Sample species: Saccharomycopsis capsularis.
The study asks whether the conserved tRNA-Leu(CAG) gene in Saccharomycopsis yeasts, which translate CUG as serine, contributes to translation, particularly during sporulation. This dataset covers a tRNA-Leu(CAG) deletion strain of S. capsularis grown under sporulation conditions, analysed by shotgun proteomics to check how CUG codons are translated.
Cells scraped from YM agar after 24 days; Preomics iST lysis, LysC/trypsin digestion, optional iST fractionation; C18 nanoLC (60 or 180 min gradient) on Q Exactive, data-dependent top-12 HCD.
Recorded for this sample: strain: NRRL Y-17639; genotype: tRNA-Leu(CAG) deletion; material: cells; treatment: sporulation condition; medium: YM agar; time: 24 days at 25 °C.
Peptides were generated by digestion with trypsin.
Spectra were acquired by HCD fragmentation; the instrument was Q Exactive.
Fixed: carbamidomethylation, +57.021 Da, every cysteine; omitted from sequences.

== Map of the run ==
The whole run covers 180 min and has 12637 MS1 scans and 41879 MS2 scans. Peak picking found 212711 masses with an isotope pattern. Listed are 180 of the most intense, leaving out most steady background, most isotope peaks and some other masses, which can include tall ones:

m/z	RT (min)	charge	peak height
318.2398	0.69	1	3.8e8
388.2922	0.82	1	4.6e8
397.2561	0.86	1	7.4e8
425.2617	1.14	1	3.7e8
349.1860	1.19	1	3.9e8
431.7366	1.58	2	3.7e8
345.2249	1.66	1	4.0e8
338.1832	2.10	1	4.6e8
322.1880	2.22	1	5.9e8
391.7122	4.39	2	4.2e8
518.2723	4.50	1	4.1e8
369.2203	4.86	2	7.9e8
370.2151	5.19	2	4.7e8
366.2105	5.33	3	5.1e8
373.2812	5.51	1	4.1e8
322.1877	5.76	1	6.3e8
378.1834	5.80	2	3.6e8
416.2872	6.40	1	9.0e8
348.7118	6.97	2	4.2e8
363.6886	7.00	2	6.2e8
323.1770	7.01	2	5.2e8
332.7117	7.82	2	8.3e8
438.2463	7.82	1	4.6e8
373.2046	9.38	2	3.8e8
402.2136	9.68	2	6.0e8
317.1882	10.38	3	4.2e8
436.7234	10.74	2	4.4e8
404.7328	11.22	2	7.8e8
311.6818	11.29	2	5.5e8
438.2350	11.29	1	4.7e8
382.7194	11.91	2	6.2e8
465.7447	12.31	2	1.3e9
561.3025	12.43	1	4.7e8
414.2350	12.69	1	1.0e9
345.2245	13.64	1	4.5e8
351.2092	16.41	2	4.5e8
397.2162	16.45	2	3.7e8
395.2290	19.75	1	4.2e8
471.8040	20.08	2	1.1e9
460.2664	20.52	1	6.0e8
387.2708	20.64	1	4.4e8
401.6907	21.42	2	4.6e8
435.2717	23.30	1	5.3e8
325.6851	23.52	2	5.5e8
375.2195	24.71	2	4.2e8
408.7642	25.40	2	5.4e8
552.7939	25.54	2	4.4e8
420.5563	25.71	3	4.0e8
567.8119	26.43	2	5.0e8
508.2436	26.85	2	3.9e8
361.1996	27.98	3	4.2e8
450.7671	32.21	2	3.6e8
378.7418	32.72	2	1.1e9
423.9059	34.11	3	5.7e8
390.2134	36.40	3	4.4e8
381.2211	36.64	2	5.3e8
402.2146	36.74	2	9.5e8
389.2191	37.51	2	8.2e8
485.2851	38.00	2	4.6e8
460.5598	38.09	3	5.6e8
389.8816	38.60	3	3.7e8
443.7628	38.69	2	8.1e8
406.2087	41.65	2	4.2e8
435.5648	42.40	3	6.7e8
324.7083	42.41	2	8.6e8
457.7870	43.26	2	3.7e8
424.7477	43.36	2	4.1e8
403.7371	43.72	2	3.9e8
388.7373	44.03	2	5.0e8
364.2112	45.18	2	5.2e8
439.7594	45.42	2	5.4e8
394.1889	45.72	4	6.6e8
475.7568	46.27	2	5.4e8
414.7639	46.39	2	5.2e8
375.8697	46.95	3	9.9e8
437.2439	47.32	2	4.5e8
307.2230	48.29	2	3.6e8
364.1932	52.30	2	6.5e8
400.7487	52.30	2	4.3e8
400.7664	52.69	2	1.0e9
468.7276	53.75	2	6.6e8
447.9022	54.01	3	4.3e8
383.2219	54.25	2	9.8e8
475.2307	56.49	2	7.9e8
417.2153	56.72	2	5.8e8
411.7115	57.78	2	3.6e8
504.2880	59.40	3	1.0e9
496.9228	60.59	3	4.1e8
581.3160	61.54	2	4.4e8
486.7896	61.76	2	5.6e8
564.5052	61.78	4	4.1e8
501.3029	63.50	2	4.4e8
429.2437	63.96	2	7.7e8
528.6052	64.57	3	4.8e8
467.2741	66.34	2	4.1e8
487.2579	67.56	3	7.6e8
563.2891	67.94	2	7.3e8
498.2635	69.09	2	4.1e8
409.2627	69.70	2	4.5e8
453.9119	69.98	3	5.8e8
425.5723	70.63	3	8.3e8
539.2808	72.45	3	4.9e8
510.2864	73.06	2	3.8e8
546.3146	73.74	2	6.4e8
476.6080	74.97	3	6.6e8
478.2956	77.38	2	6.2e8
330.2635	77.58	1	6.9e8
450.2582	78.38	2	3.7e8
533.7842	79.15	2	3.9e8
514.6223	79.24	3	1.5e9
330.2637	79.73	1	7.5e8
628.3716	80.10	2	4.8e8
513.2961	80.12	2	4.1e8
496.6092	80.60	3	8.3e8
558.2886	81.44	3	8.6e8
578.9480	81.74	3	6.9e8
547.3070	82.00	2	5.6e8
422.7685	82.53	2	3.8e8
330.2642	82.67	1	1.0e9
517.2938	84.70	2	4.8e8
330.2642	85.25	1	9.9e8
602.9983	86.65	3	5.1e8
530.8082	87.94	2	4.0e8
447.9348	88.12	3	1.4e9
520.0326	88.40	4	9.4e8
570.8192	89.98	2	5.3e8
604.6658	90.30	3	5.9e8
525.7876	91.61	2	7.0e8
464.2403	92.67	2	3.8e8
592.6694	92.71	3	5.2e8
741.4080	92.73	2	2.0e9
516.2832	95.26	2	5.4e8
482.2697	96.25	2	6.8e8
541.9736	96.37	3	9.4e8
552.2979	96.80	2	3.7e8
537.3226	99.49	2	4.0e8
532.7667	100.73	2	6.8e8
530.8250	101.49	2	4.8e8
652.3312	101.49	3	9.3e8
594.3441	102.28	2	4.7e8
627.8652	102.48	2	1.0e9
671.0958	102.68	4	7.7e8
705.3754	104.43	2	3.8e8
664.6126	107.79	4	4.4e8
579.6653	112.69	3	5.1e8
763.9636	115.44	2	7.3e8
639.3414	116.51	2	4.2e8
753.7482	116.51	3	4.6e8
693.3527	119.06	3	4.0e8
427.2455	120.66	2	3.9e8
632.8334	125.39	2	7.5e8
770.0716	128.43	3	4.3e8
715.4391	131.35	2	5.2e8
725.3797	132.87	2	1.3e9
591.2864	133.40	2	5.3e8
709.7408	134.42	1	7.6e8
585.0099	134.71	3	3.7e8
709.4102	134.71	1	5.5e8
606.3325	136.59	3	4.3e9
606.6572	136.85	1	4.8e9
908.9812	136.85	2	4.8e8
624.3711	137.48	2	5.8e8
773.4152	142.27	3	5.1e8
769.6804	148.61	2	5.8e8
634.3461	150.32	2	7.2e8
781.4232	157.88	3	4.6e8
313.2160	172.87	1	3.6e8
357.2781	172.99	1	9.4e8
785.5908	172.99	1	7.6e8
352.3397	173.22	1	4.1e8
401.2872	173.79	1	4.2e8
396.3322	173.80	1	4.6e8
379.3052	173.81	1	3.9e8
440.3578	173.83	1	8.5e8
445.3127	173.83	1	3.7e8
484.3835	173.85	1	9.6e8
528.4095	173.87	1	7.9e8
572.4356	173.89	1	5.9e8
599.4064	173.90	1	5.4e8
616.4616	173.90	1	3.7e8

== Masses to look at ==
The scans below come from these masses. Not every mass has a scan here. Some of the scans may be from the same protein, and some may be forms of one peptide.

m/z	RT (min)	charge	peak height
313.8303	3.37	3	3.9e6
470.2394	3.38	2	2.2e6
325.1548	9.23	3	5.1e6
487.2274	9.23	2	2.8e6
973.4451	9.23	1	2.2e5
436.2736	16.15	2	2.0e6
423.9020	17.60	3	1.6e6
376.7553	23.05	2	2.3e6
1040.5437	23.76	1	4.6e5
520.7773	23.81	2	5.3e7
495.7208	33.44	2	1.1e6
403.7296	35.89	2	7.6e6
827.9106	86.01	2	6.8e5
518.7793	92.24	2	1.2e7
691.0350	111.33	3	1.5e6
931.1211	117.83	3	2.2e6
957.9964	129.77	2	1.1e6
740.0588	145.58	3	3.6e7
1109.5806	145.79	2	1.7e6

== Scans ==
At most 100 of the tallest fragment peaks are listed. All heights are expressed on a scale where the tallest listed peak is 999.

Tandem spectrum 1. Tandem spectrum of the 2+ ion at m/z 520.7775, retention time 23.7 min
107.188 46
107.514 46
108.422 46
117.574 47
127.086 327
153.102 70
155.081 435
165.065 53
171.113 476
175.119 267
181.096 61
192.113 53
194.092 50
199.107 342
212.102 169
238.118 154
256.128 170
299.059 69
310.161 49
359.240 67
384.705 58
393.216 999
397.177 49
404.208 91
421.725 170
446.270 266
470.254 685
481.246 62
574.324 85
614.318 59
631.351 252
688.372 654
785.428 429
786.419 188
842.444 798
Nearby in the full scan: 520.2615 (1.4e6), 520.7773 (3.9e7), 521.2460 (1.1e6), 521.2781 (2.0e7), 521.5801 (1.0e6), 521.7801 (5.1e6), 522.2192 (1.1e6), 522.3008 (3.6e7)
Fragment ions:
127.086	int(PG-CO)
155.081	int(PG)
171.113	a2
175.119	y1
181.096	b2-H2O
199.107	b2
212.102	int(GPG)
238.118	b3-H2O
256.128	b3
359.240	y3
384.705	y8-NH3^2
393.216	y8^2
421.725	y9^2
446.270	y4
470.254	y10^2
574.324	y5
614.318	y6-NH3
631.351	y6
688.372	y7
785.428	y8
842.444	y9
Peptide call: TPGPGGQSALR
Chance of being right: 99%

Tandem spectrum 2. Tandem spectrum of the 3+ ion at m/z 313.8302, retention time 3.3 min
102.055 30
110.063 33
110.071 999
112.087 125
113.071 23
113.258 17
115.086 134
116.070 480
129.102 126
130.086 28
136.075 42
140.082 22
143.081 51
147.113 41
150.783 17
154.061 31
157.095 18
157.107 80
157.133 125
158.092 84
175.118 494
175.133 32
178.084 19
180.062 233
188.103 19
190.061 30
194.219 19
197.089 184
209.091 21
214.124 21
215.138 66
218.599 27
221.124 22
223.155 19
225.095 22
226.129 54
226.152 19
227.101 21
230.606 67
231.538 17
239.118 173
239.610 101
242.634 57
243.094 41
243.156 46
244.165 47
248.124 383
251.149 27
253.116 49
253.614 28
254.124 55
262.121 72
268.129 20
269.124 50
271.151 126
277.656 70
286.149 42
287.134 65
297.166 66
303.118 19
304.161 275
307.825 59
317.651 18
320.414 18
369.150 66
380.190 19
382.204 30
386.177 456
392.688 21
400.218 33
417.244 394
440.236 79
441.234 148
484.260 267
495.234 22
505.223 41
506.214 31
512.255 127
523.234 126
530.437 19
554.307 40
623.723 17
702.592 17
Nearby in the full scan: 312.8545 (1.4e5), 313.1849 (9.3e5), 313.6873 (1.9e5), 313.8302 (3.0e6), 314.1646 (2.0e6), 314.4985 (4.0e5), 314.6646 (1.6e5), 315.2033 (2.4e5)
Fragment ions:
102.055	imm E
110.071	imm H
112.087	imm R-NH3
157.107	y1-H2O
158.092	y1-NH3
175.118	y1
223.155	int(HL-CO)
243.156	a2
251.149	int(HL)
253.116	b4-H2O^2
254.124	b2-NH3
262.121	b4^2
271.151	b2
277.656	y4^2
286.149	y2-H2O
287.134	y2-NH3
304.161	y2
307.825	precursor-H2O^3
369.150	b3-NH3
380.190	int(HLE)
386.177	b3
400.218	y3-NH3
417.244	y3
505.223	b4-H2O
506.214	b4-NH3
523.234	b4
554.307	y4
Peptide call: RNDHLER
Chance of being right: 99%

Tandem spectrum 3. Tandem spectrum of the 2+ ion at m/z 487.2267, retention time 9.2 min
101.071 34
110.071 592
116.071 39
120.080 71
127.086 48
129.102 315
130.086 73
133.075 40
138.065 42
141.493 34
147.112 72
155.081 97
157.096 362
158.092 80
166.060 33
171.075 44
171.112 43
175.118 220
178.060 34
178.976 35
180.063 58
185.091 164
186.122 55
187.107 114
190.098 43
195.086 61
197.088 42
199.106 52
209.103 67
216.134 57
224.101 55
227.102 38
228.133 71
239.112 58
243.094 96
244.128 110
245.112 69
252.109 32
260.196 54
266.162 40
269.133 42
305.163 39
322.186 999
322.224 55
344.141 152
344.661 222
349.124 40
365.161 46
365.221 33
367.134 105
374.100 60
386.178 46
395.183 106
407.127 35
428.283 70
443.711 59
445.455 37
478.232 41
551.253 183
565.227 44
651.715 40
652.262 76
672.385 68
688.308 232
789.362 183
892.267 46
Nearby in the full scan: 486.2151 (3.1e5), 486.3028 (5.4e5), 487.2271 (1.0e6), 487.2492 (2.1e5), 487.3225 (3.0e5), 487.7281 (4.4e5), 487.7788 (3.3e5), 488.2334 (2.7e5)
Fragment ions:
110.071	imm H
120.080	imm F
157.096	a2
158.092	y1-NH3
171.112	int(PT-CO)
175.118	y1
185.091	b2
199.106	int(PT)
239.112	int(TH)
252.109	int(HN)
305.163	y2-NH3
322.186	y2
344.661	y5^2
367.134	int(HND)
386.178	y6-H2O^2
395.183	y6^2
443.711	y7^2
551.253	y4
652.262	b6
688.308	y5
789.362	y6
Peptide call: SPTHNDFR
Chance of being right: 99%

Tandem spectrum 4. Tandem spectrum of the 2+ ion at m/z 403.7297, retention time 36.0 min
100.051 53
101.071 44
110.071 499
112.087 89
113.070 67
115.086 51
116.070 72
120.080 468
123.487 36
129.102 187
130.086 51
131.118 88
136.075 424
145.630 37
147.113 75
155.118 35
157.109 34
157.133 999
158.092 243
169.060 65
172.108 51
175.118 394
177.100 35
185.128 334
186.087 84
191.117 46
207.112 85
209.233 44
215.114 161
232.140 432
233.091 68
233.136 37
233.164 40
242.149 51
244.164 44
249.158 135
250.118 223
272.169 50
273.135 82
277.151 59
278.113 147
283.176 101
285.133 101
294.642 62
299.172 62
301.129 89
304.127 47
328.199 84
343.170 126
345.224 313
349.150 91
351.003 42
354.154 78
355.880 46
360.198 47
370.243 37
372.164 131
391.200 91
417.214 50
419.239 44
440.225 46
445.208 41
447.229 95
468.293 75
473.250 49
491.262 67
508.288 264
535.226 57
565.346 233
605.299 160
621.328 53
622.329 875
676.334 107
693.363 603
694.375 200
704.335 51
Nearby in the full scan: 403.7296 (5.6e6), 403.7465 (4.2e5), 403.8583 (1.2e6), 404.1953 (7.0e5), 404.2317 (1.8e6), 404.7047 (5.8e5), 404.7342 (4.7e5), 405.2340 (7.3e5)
Fragment ions:
112.087	imm R-NH3
136.075	imm Y
157.109	y1-H2O
157.133	a2
158.092	y1-NH3
175.118	y1
185.128	b2
186.087	int(AN)
215.114	y2-NH3
232.140	y2
250.118	int(NY-CO)
278.113	int(NY)
299.172	b3
328.199	y3-NH3
345.224	y3
349.150	int(ANY)
445.208	b4-NH3
491.262	y4-NH3
508.288	y4
605.299	y5-NH3
622.329	y5
676.334	y6-NH3
693.363	y6
Peptide call: LANYIGR
Chance of being right: 99%

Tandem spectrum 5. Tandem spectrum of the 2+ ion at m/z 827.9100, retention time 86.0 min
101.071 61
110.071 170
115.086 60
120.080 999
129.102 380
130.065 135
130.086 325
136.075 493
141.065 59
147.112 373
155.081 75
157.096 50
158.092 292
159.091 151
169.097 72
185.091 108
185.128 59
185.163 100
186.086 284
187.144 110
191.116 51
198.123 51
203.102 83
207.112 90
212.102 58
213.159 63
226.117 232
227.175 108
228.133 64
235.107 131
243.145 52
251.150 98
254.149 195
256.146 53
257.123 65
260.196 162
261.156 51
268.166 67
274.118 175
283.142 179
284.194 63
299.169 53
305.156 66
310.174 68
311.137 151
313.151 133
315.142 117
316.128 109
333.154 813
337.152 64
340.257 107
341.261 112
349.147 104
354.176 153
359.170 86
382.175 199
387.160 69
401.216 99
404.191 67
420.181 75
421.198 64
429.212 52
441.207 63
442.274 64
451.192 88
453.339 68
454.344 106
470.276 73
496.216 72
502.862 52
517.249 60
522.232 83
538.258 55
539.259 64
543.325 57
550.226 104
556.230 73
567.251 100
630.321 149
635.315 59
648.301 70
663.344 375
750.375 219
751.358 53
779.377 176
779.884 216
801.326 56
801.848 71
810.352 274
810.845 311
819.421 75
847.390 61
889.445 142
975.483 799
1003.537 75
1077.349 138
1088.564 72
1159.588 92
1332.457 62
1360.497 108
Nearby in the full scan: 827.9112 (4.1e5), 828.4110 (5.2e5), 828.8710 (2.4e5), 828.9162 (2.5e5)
Fragment ions:
101.071	imm Q
120.080	imm F
129.102	y1-H2O
130.086	y1-NH3
136.075	imm Y
147.112	y1
157.096	int(SP-CO)
158.092	a2
185.091	int(SP)
185.128	int(AL)
186.086	b2
198.123	int(PQ-CO)
207.112	int(YA-CO)
226.117	int(PQ)
235.107	int(YA)
257.123	int(QQ)
283.142	int(FY-CO)
305.156	a3
310.174	y2
311.137	int(FY)
313.151	int(PQS)
315.142	b3-H2O
316.128	b3-NH3
333.154	b3
354.176	int(PQQ)
382.175	int(AFY)
441.207	int(QSPQ)
496.216	b4
538.258	int(PQSPQ)
539.259	a5
550.226	b5-NH3
567.251	b5
663.344	y5
750.375	y6
975.483	y8
1088.564	y9
Peptide call: NAFYALPQSPQQYK
Chance of being right: 99%

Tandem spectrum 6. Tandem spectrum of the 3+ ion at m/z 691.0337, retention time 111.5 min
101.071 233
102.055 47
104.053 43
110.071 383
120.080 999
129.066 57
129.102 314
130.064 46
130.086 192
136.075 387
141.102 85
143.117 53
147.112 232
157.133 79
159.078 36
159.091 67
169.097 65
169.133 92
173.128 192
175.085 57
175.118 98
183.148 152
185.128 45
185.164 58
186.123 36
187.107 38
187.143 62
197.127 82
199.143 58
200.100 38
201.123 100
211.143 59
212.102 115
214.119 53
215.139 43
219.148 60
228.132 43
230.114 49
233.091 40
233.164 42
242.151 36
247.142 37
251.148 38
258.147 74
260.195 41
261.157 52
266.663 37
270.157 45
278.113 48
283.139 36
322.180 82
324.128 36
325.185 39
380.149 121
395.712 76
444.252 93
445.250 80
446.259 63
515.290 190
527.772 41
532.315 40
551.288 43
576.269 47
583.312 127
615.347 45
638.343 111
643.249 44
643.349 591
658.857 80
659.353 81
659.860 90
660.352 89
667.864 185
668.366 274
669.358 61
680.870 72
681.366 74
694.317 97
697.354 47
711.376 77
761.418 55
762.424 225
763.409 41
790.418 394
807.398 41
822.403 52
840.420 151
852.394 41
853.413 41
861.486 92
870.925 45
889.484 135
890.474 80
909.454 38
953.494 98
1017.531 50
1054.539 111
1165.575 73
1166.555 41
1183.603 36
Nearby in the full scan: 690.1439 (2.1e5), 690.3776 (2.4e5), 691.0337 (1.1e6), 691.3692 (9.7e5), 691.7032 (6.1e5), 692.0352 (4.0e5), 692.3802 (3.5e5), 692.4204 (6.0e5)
Fragment ions:
101.071	imm Q
102.055	imm E
110.071	imm H
120.080	imm F
129.102	y1-H2O
130.086	y1-NH3
147.112	y1
157.133	int(AL-CO)
173.128	int(TV-CO)
185.128	int(AL)
187.143	int(TL-CO)
197.127	int(TL-H2O)
200.100	int(AQ)
201.123	int(TV)
212.102	int(QT-H2O)
214.119	b4-NH3^2
215.139	int(TL)
219.148	int(FV-CO)
228.132	int(VQ)
230.114	int(QT)
247.142	int(FV)
258.147	b5^2
260.195	y2
322.180	b6^2
324.128	int(HDA)
395.712	b7^2
444.252	b4
445.250	b8^2
446.259	y4
515.290	b5
527.772	y9^2
551.288	b10-NH3^2
583.312	y5
643.349	b6
680.870	b12^2
681.366	b12^2 M+1
711.376	y6
762.424	a7
790.418	b7
822.403	y7-H2O
840.420	y7
861.486	a8
870.925	b15^2
889.484	b8
953.494	y8
1017.531	b9
1054.539	y9
1165.575	y10-NH3
Peptide call: RSTVAQFVQTLEQHDALK
Chance of being right: 99%

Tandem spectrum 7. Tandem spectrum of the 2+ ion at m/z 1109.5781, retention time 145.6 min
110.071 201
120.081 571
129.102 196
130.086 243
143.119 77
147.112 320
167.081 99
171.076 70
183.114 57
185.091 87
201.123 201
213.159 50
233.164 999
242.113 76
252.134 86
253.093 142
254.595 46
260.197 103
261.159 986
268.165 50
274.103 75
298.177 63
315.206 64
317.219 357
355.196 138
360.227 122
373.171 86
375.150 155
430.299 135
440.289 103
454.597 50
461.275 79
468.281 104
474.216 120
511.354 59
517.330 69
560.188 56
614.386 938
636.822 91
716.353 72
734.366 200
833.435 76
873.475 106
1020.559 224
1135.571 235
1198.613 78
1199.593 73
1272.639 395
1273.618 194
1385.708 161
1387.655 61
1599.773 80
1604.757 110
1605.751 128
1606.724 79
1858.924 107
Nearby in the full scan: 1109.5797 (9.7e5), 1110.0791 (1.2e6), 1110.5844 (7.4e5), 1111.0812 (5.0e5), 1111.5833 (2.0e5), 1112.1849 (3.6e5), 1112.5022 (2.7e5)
Fragment ions:
110.071	imm H
120.081	imm F
129.102	y1-H2O
130.086	y1-NH3
147.112	y1
167.081	int(PS-H2O)
183.114	int(VT-H2O)
185.091	int(PS)
201.123	int(VT)
213.159	int(IV)
233.164	a2
253.093	int(HD)
260.197	y2
261.159	b2
274.103	int(SAD)
298.177	int(PSL)
317.219	y3
355.196	int(PSLG)
360.227	b3
373.171	int(SADV)
375.150	int(TSAD)
430.299	y4
461.275	b4
468.281	int(PSLGL)
517.330	y5
560.188	int(HDFC)
614.386	y6
636.822	y11^2
716.353	b7-H2O
734.366	b7
833.435	b8
873.475	y8
1020.559	y9
1135.571	y10
1198.613	b11
1272.639	y11
1385.708	y12
1604.757	b14
1605.751	b14 M+1
1858.924	y17
Peptide call: FIVTSADVIHDFCVPSLGLK
Chance of being right: 99%

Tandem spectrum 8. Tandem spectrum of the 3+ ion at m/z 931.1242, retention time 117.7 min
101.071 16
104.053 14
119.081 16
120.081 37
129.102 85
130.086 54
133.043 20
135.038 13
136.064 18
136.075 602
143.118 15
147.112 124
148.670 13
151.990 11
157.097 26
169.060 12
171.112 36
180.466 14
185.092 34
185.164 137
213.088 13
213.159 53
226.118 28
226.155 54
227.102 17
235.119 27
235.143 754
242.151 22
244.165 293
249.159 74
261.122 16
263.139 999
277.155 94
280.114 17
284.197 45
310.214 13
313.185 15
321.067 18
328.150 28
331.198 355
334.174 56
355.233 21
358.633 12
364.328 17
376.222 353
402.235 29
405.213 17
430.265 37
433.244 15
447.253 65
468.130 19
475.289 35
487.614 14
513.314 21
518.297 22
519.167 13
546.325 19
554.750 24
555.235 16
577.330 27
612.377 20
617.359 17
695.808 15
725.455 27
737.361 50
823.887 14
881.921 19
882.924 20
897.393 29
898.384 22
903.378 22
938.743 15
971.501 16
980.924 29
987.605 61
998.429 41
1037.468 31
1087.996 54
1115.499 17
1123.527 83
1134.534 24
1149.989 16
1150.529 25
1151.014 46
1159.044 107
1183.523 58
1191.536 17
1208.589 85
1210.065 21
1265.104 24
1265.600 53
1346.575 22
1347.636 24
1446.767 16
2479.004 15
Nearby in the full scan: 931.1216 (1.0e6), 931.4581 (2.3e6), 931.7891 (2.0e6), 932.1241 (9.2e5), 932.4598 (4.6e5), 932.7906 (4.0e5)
Fragment ions:
101.071	imm Q
104.053	imm M
120.081	imm F
129.102	y1-H2O
130.086	y1-NH3
133.043	imm C(cam)
136.075	imm Y
147.112	y1
157.097	y3-H2O^2
226.155	y2-H2O
242.151	int(VAA)
244.165	y2
284.197	int(LVA)
313.185	y3-H2O
328.150	int(PET)
331.198	y3
334.174	int(FVS)
355.233	int(LVAA)
430.265	y4
554.750	y9-H2O^2
555.235	y9-NH3^2
577.330	y5
737.361	y6
897.393	y7
998.429	y8
1183.523	y10
1265.600	b22-H2O^2
1346.575	y11
Peptide call: VFLVAATLRPETM[+15.9949]YGQTCCFVSPK
Chance of being right: 90%

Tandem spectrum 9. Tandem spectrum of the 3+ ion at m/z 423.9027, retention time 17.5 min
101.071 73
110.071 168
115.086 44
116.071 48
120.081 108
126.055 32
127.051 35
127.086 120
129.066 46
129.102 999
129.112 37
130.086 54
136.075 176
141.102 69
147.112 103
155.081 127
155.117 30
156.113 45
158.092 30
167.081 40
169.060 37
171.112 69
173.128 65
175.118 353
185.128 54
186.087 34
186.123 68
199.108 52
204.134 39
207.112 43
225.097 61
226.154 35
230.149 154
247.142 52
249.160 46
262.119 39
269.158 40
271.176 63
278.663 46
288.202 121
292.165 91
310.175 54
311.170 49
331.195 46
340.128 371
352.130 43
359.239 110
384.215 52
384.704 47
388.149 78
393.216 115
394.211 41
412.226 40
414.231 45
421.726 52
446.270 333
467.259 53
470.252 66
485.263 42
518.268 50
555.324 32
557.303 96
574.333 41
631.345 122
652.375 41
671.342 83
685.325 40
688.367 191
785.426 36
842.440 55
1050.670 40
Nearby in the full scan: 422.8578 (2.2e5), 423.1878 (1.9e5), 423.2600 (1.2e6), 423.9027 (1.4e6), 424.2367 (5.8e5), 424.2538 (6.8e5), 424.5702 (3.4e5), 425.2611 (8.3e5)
Compared with scan 1, the neutral mass is about 229.15 Da heavier. The peaks in common include that scan's y5, y6, y7, y8, y8^2, y9, y9^2 and y10^2. Shifted by that mass: that scan's b3 to 485.263 (b5 here).
Fragment ions:
101.071	imm Q
129.112	imm R
158.092	y1-NH3
175.118	y1
230.149	b2
271.176	y2-NH3
278.663	y5-H2O^2
288.202	y2
311.170	b7-H2O^2
331.195	b3
359.239	y3
384.215	y8-H2O^2
384.704	y8-NH3^2
393.216	y8^2
421.726	y9^2
446.270	y4
467.259	b5-H2O
470.252	y10^2
485.263	b5
557.303	y5-NH3
574.333	y5
631.345	y6
671.342	y7-NH3
688.367	y7
785.426	y8
842.440	y9
Peptide call: TKTPGPGGQSALR
Chance of being right: 99%

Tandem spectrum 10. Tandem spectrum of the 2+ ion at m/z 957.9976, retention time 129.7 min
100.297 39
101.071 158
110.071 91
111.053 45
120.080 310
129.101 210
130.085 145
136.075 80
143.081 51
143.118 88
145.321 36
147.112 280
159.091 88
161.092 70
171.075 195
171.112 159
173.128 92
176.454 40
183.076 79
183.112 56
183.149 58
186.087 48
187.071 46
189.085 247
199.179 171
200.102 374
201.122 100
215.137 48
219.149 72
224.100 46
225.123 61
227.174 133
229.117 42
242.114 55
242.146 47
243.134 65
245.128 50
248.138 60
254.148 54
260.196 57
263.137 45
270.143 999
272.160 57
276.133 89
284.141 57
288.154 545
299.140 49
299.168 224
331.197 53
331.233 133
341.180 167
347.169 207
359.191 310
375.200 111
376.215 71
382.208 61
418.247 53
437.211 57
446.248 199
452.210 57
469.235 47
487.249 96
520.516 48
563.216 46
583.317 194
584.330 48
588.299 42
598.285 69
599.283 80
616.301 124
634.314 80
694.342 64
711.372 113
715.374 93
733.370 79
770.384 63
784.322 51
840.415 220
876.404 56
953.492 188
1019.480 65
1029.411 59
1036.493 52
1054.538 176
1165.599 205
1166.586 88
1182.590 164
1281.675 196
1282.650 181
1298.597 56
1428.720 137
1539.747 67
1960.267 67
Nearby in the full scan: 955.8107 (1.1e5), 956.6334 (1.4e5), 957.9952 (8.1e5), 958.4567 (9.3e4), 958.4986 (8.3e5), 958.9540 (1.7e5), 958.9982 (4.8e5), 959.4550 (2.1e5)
Against scan 6, the neutral mass is about 156.10 Da lighter. Shared peaks include scan 6's y1, y2, y5, y6, y7, y8 and y9. Moved by the same mass: scan 6's b4 to 288.154 (b3 here), b5 to 359.191 (b4 here), b6 to 487.249 (b5 here), b7 to 634.314 (b6 here), b8 to 733.370 (b7 here).
Fragment ions:
101.071	imm Q
110.071	imm H
120.080	imm F
129.101	y1-H2O
130.085	y1-NH3
143.118	int(VA-CO)
147.112	y1
161.092	a2
171.075	b2-H2O
171.112	int(VA)
173.128	int(TV-CO)
183.112	int(TV-H2O)
187.071	int(DA)
189.085	b2
200.102	int(AQ)
201.122	int(TV)
215.137	int(TL)
225.123	int(LE-H2O)
243.134	int(LE)
248.138	int(QF-CO)
254.148	int(TVA-H2O)
260.196	y2
270.143	b3-H2O
272.160	int(TVA)
276.133	int(QF)
288.154	b3
299.168	int(VAQ)
331.197	a4
331.233	y3
341.180	b4-H2O
347.169	int(AQF)
359.191	b4
375.200	int(QFV)
437.211	int(HDAL)
469.235	b5-H2O
487.249	b5
583.317	y5
616.301	b6-H2O
634.314	b6
694.342	y6-NH3
711.372	y6
715.374	b7-H2O
733.370	b7
770.384	y13-NH3^2
840.415	y7
953.492	y8
1054.538	y9
1182.590	y10
1281.675	y11
1428.720	y12
1539.747	y13-NH3
Peptide call: STVAQFVQTLEQHDALK
Chance of being right: 99%

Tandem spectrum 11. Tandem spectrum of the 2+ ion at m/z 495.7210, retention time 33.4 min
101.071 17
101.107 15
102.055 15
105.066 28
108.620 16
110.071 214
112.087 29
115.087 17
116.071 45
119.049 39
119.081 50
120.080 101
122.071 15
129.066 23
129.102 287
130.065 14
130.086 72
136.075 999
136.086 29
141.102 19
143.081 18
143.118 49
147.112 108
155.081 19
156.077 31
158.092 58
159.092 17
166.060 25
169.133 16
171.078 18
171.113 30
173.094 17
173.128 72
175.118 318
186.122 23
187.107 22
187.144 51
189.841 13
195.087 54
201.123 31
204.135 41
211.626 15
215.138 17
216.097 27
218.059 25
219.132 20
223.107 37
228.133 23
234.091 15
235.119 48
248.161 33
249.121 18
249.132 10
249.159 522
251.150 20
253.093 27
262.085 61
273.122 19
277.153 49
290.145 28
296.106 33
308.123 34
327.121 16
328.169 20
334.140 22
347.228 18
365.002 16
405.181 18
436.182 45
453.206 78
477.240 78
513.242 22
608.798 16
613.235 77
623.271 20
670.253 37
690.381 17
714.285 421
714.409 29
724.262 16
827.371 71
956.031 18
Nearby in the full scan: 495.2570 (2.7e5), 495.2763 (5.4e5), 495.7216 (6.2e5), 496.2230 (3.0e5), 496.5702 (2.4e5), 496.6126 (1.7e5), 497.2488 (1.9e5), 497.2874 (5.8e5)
Fragment ions:
112.087	imm R-NH3
136.075	imm Y
158.092	y1-NH3
175.118	y1
187.144	int(IT-CO)
215.138	int(IT)
234.091	int(TC-CO)
249.159	a2
262.085	int(TC)
273.122	y2-NH3
277.153	b2
290.145	y2
405.181	y6-H2O^2
436.182	y3-NH3
453.206	y3
613.235	y4
714.285	y5
827.371	y6
Peptide call: YITCYDR
Chance of being right: 99%

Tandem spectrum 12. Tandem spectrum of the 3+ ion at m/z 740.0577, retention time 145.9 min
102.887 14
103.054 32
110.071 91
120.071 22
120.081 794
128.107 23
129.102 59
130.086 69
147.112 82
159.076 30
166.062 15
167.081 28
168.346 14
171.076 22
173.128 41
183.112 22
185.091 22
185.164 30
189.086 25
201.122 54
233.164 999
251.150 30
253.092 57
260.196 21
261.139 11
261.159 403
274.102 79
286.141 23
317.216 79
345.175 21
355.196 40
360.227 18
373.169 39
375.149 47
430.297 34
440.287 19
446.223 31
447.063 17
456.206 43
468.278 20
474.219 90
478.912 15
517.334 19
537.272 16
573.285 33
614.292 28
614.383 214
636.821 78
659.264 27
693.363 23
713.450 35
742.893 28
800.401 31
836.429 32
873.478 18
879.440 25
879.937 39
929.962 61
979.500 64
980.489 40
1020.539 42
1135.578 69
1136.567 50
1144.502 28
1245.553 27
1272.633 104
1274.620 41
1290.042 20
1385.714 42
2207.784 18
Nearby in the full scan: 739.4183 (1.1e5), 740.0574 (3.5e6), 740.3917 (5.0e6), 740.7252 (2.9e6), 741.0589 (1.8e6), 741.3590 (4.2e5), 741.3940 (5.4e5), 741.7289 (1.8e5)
The same neutral mass as scan 7, at another charge and at about the same time. Recurring here: scan 7's y5, y6, y8, y9, y10, y11, y11^2 and y12.
Fragment ions:
110.071	imm H
120.081	imm F
129.102	y1-H2O
130.086	y1-NH3
147.112	y1
159.076	int(SA)
167.081	int(PS-H2O)
171.076	int(TS-H2O)
173.128	int(VT-CO)
183.112	int(VT-H2O)
185.091	int(PS)
189.086	int(TS)
201.122	int(VT)
233.164	a2
251.150	int(IH)
253.092	int(HD)
260.196	y2
261.159	b2
274.102	int(SAD)
317.216	y3
355.196	int(PSLG)
360.227	b3
373.169	int(SADV)
375.149	int(TSAD)
430.297	y4
468.278	int(PSLGL)
517.334	y5
614.383	y6
636.821	y11^2
693.363	y12^2
713.450	y7
742.893	y13^2
800.401	y14^2
873.478	y8
879.440	y16^2
879.937	y16^2 M+1
929.962	y17^2
979.500	y18^2
1020.539	y9
1135.578	y10
1272.633	y11
1385.714	y12
Peptide call: FIVTSADVIHDFCVPSLGLK
Chance of being right: 99%

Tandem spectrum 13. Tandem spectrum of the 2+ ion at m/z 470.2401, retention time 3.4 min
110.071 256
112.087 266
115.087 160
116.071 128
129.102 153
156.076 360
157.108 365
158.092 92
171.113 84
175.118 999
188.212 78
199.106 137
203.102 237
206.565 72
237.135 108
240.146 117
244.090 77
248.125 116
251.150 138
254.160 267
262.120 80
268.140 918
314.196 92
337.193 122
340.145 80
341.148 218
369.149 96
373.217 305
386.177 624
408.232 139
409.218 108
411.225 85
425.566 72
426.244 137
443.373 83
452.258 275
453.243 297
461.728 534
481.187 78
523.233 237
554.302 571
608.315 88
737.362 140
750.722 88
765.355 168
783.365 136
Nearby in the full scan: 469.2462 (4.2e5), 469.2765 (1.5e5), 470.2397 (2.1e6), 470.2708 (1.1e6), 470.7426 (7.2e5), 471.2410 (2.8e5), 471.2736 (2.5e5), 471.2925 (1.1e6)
The same neutral mass as scan 2, in a different charge state and at about the same time. The peaks in common include that scan's b3, b4, b4^2, y1 and y4.
Fragment ions:
110.071	imm H
112.087	imm R-NH3
157.108	y1-H2O
158.092	y1-NH3
175.118	y1
262.120	b4^2
369.149	b3-NH3
386.177	b3
461.728	precursor-NH3^2
523.233	b4
554.302	y4
737.362	a6
765.355	b6
783.365	y6
Peptide call: RNDHLER
Chance of being right: 80%

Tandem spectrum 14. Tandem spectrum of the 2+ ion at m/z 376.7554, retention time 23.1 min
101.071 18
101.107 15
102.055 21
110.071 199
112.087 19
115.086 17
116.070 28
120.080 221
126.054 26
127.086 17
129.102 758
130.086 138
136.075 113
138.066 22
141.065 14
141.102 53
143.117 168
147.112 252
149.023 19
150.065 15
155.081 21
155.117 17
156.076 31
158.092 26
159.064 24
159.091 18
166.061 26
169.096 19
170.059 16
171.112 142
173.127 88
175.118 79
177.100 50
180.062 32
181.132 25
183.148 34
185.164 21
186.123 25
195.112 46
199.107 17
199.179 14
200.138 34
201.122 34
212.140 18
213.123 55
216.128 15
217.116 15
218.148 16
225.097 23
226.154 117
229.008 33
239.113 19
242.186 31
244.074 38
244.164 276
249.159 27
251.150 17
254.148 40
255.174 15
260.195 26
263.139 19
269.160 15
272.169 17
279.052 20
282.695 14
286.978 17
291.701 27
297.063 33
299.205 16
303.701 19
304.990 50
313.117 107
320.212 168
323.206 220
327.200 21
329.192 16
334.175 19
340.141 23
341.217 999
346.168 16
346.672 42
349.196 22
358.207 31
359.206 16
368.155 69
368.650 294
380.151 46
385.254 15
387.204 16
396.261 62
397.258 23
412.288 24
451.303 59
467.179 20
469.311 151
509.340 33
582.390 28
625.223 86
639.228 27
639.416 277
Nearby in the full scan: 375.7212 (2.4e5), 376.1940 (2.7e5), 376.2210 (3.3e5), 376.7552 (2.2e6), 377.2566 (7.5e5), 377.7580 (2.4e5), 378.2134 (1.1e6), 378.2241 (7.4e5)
Fragment ions:
101.107	imm K
129.102	y1-H2O
130.086	y1-NH3
143.117	a2
147.112	y1
171.112	b2
226.154	y2-H2O
244.164	y2
255.174	b5^2
291.701	y5^2
299.205	int(GIK)
303.701	b6^2
320.212	y6^2
323.206	y3-H2O
341.217	y3
396.261	int(GIKP)
412.288	b4
451.303	y4-H2O
469.311	y4
509.340	b5
582.390	y5
639.416	y6
Peptide call: IGIKPPK
Chance of being right: 70%
Close rivals: LGIKPPK (confidence 25%)
These differ only by I and L, which have the same mass.

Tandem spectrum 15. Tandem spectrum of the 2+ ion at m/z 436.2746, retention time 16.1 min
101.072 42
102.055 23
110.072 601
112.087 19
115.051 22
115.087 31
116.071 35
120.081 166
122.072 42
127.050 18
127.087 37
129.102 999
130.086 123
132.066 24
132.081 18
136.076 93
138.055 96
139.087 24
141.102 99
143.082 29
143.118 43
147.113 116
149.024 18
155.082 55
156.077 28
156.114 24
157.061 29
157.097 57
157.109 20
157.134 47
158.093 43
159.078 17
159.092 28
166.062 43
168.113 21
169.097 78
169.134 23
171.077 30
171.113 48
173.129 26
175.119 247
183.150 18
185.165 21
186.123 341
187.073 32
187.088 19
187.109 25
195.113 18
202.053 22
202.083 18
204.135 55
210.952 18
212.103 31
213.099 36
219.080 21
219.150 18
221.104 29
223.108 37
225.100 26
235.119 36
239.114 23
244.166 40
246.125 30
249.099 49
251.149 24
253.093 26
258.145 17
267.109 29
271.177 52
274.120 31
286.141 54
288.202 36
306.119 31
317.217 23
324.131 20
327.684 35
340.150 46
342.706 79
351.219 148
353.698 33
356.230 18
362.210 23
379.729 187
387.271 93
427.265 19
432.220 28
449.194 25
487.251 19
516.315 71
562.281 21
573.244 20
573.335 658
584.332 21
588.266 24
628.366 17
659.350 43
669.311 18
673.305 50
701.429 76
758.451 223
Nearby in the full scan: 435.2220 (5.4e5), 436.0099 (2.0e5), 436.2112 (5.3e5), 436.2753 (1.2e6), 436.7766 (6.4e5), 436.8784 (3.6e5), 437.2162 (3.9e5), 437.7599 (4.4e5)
Fragment ions:
102.055	imm E
112.087	imm R-NH3
143.118	a2
157.109	y1-H2O
158.093	y1-NH3
171.113	b2
175.119	y1
271.177	y2-NH3
286.141	int(GEV)
288.202	y2
342.706	y6-NH3^2
351.219	y6^2
356.230	b4
379.729	y7^2
387.271	y3
427.265	precursor-H2O^2
516.315	y4
573.335	y5
701.429	y6
758.451	y7
Peptide call: LGKGEVIR
Chance of being right: 90%

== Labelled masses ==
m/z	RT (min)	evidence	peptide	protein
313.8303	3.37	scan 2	RNDHLER	Translation initiation factor eIF3 core subunit A (A0AAV5QSH3)
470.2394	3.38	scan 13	RNDHLER (uncertain)	Translation initiation factor eIF3 core subunit A (A0AAV5QSH3), if the peptide is right
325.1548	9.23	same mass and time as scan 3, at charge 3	SPTHNDFR	low-specificity L-threonine aldolase (A0AAV5QSV1)
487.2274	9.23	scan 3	SPTHNDFR	low-specificity L-threonine aldolase (A0AAV5QSV1)
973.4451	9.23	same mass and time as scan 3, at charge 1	SPTHNDFR	low-specificity L-threonine aldolase (A0AAV5QSV1)
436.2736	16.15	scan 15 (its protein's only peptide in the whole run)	LGKGEVIR	FK506-binding protein (A0AAV5QSK6) (rests on one peptide)
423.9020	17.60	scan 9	TKTPGPGGQSALR	Ribosomal 40S subunit protein S14A (A0AAV5QI88)
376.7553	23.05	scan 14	IGIKPPK (I or L uncertain)	AAA family ATPase (A0AAV5QSQ0)
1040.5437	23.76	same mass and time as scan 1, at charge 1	TPGPGGQSALR	Ribosomal 40S subunit protein S14A (A0AAV5QI88)
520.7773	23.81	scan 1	TPGPGGQSALR	Ribosomal 40S subunit protein S14A (A0AAV5QI88)
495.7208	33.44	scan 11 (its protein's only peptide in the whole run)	YITCYDR	serine C-palmitoyltransferase (A0AAV5QR88) (rests on one peptide)
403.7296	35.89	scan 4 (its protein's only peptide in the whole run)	LANYIGR	60S ribosome subunit biogenesis protein NIP7 (A0AAV5QPA8) (rests on one peptide)
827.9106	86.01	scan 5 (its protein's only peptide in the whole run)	NAFYALPQSPQQYK	Aspartate--tRNA ligase (A0AAV5QW79) (rests on one peptide)
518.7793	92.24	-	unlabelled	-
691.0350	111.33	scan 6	RSTVAQFVQTLEQHDALK	ATP synthase subunit alpha (A0AAV5QDC8)
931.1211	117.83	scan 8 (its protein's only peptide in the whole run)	VFLVAATLRPETM[+15.9949]YGQTCCFVSPK	leucine--tRNA ligase (A0AAV5QFK0) (rests on one peptide)
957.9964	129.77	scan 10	STVAQFVQTLEQHDALK	ATP synthase subunit alpha (A0AAV5QDC8)
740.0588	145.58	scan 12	FIVTSADVIHDFCVPSLGLK	Cytochrome c oxidase polypeptide II (A0AAV5QWC0)
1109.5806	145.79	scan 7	FIVTSADVIHDFCVPSLGLK	Cytochrome c oxidase polypeptide II (A0AAV5QWC0)

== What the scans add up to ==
- Scans 1 and 9: 2 peptides of Ribosomal 40S subunit protein S14A (DASC09_018370, A0AAV5QI88, Saccharomycopsis crataegensis). These scans cover residues 97-109 of its 143 residues.
- Scans 6 and 10: 2 peptides of ATP synthase subunit alpha (DASC09_000490, A0AAV5QDC8, Saccharomycopsis crataegensis). These scans cover residues 250-267 of its 548 residues.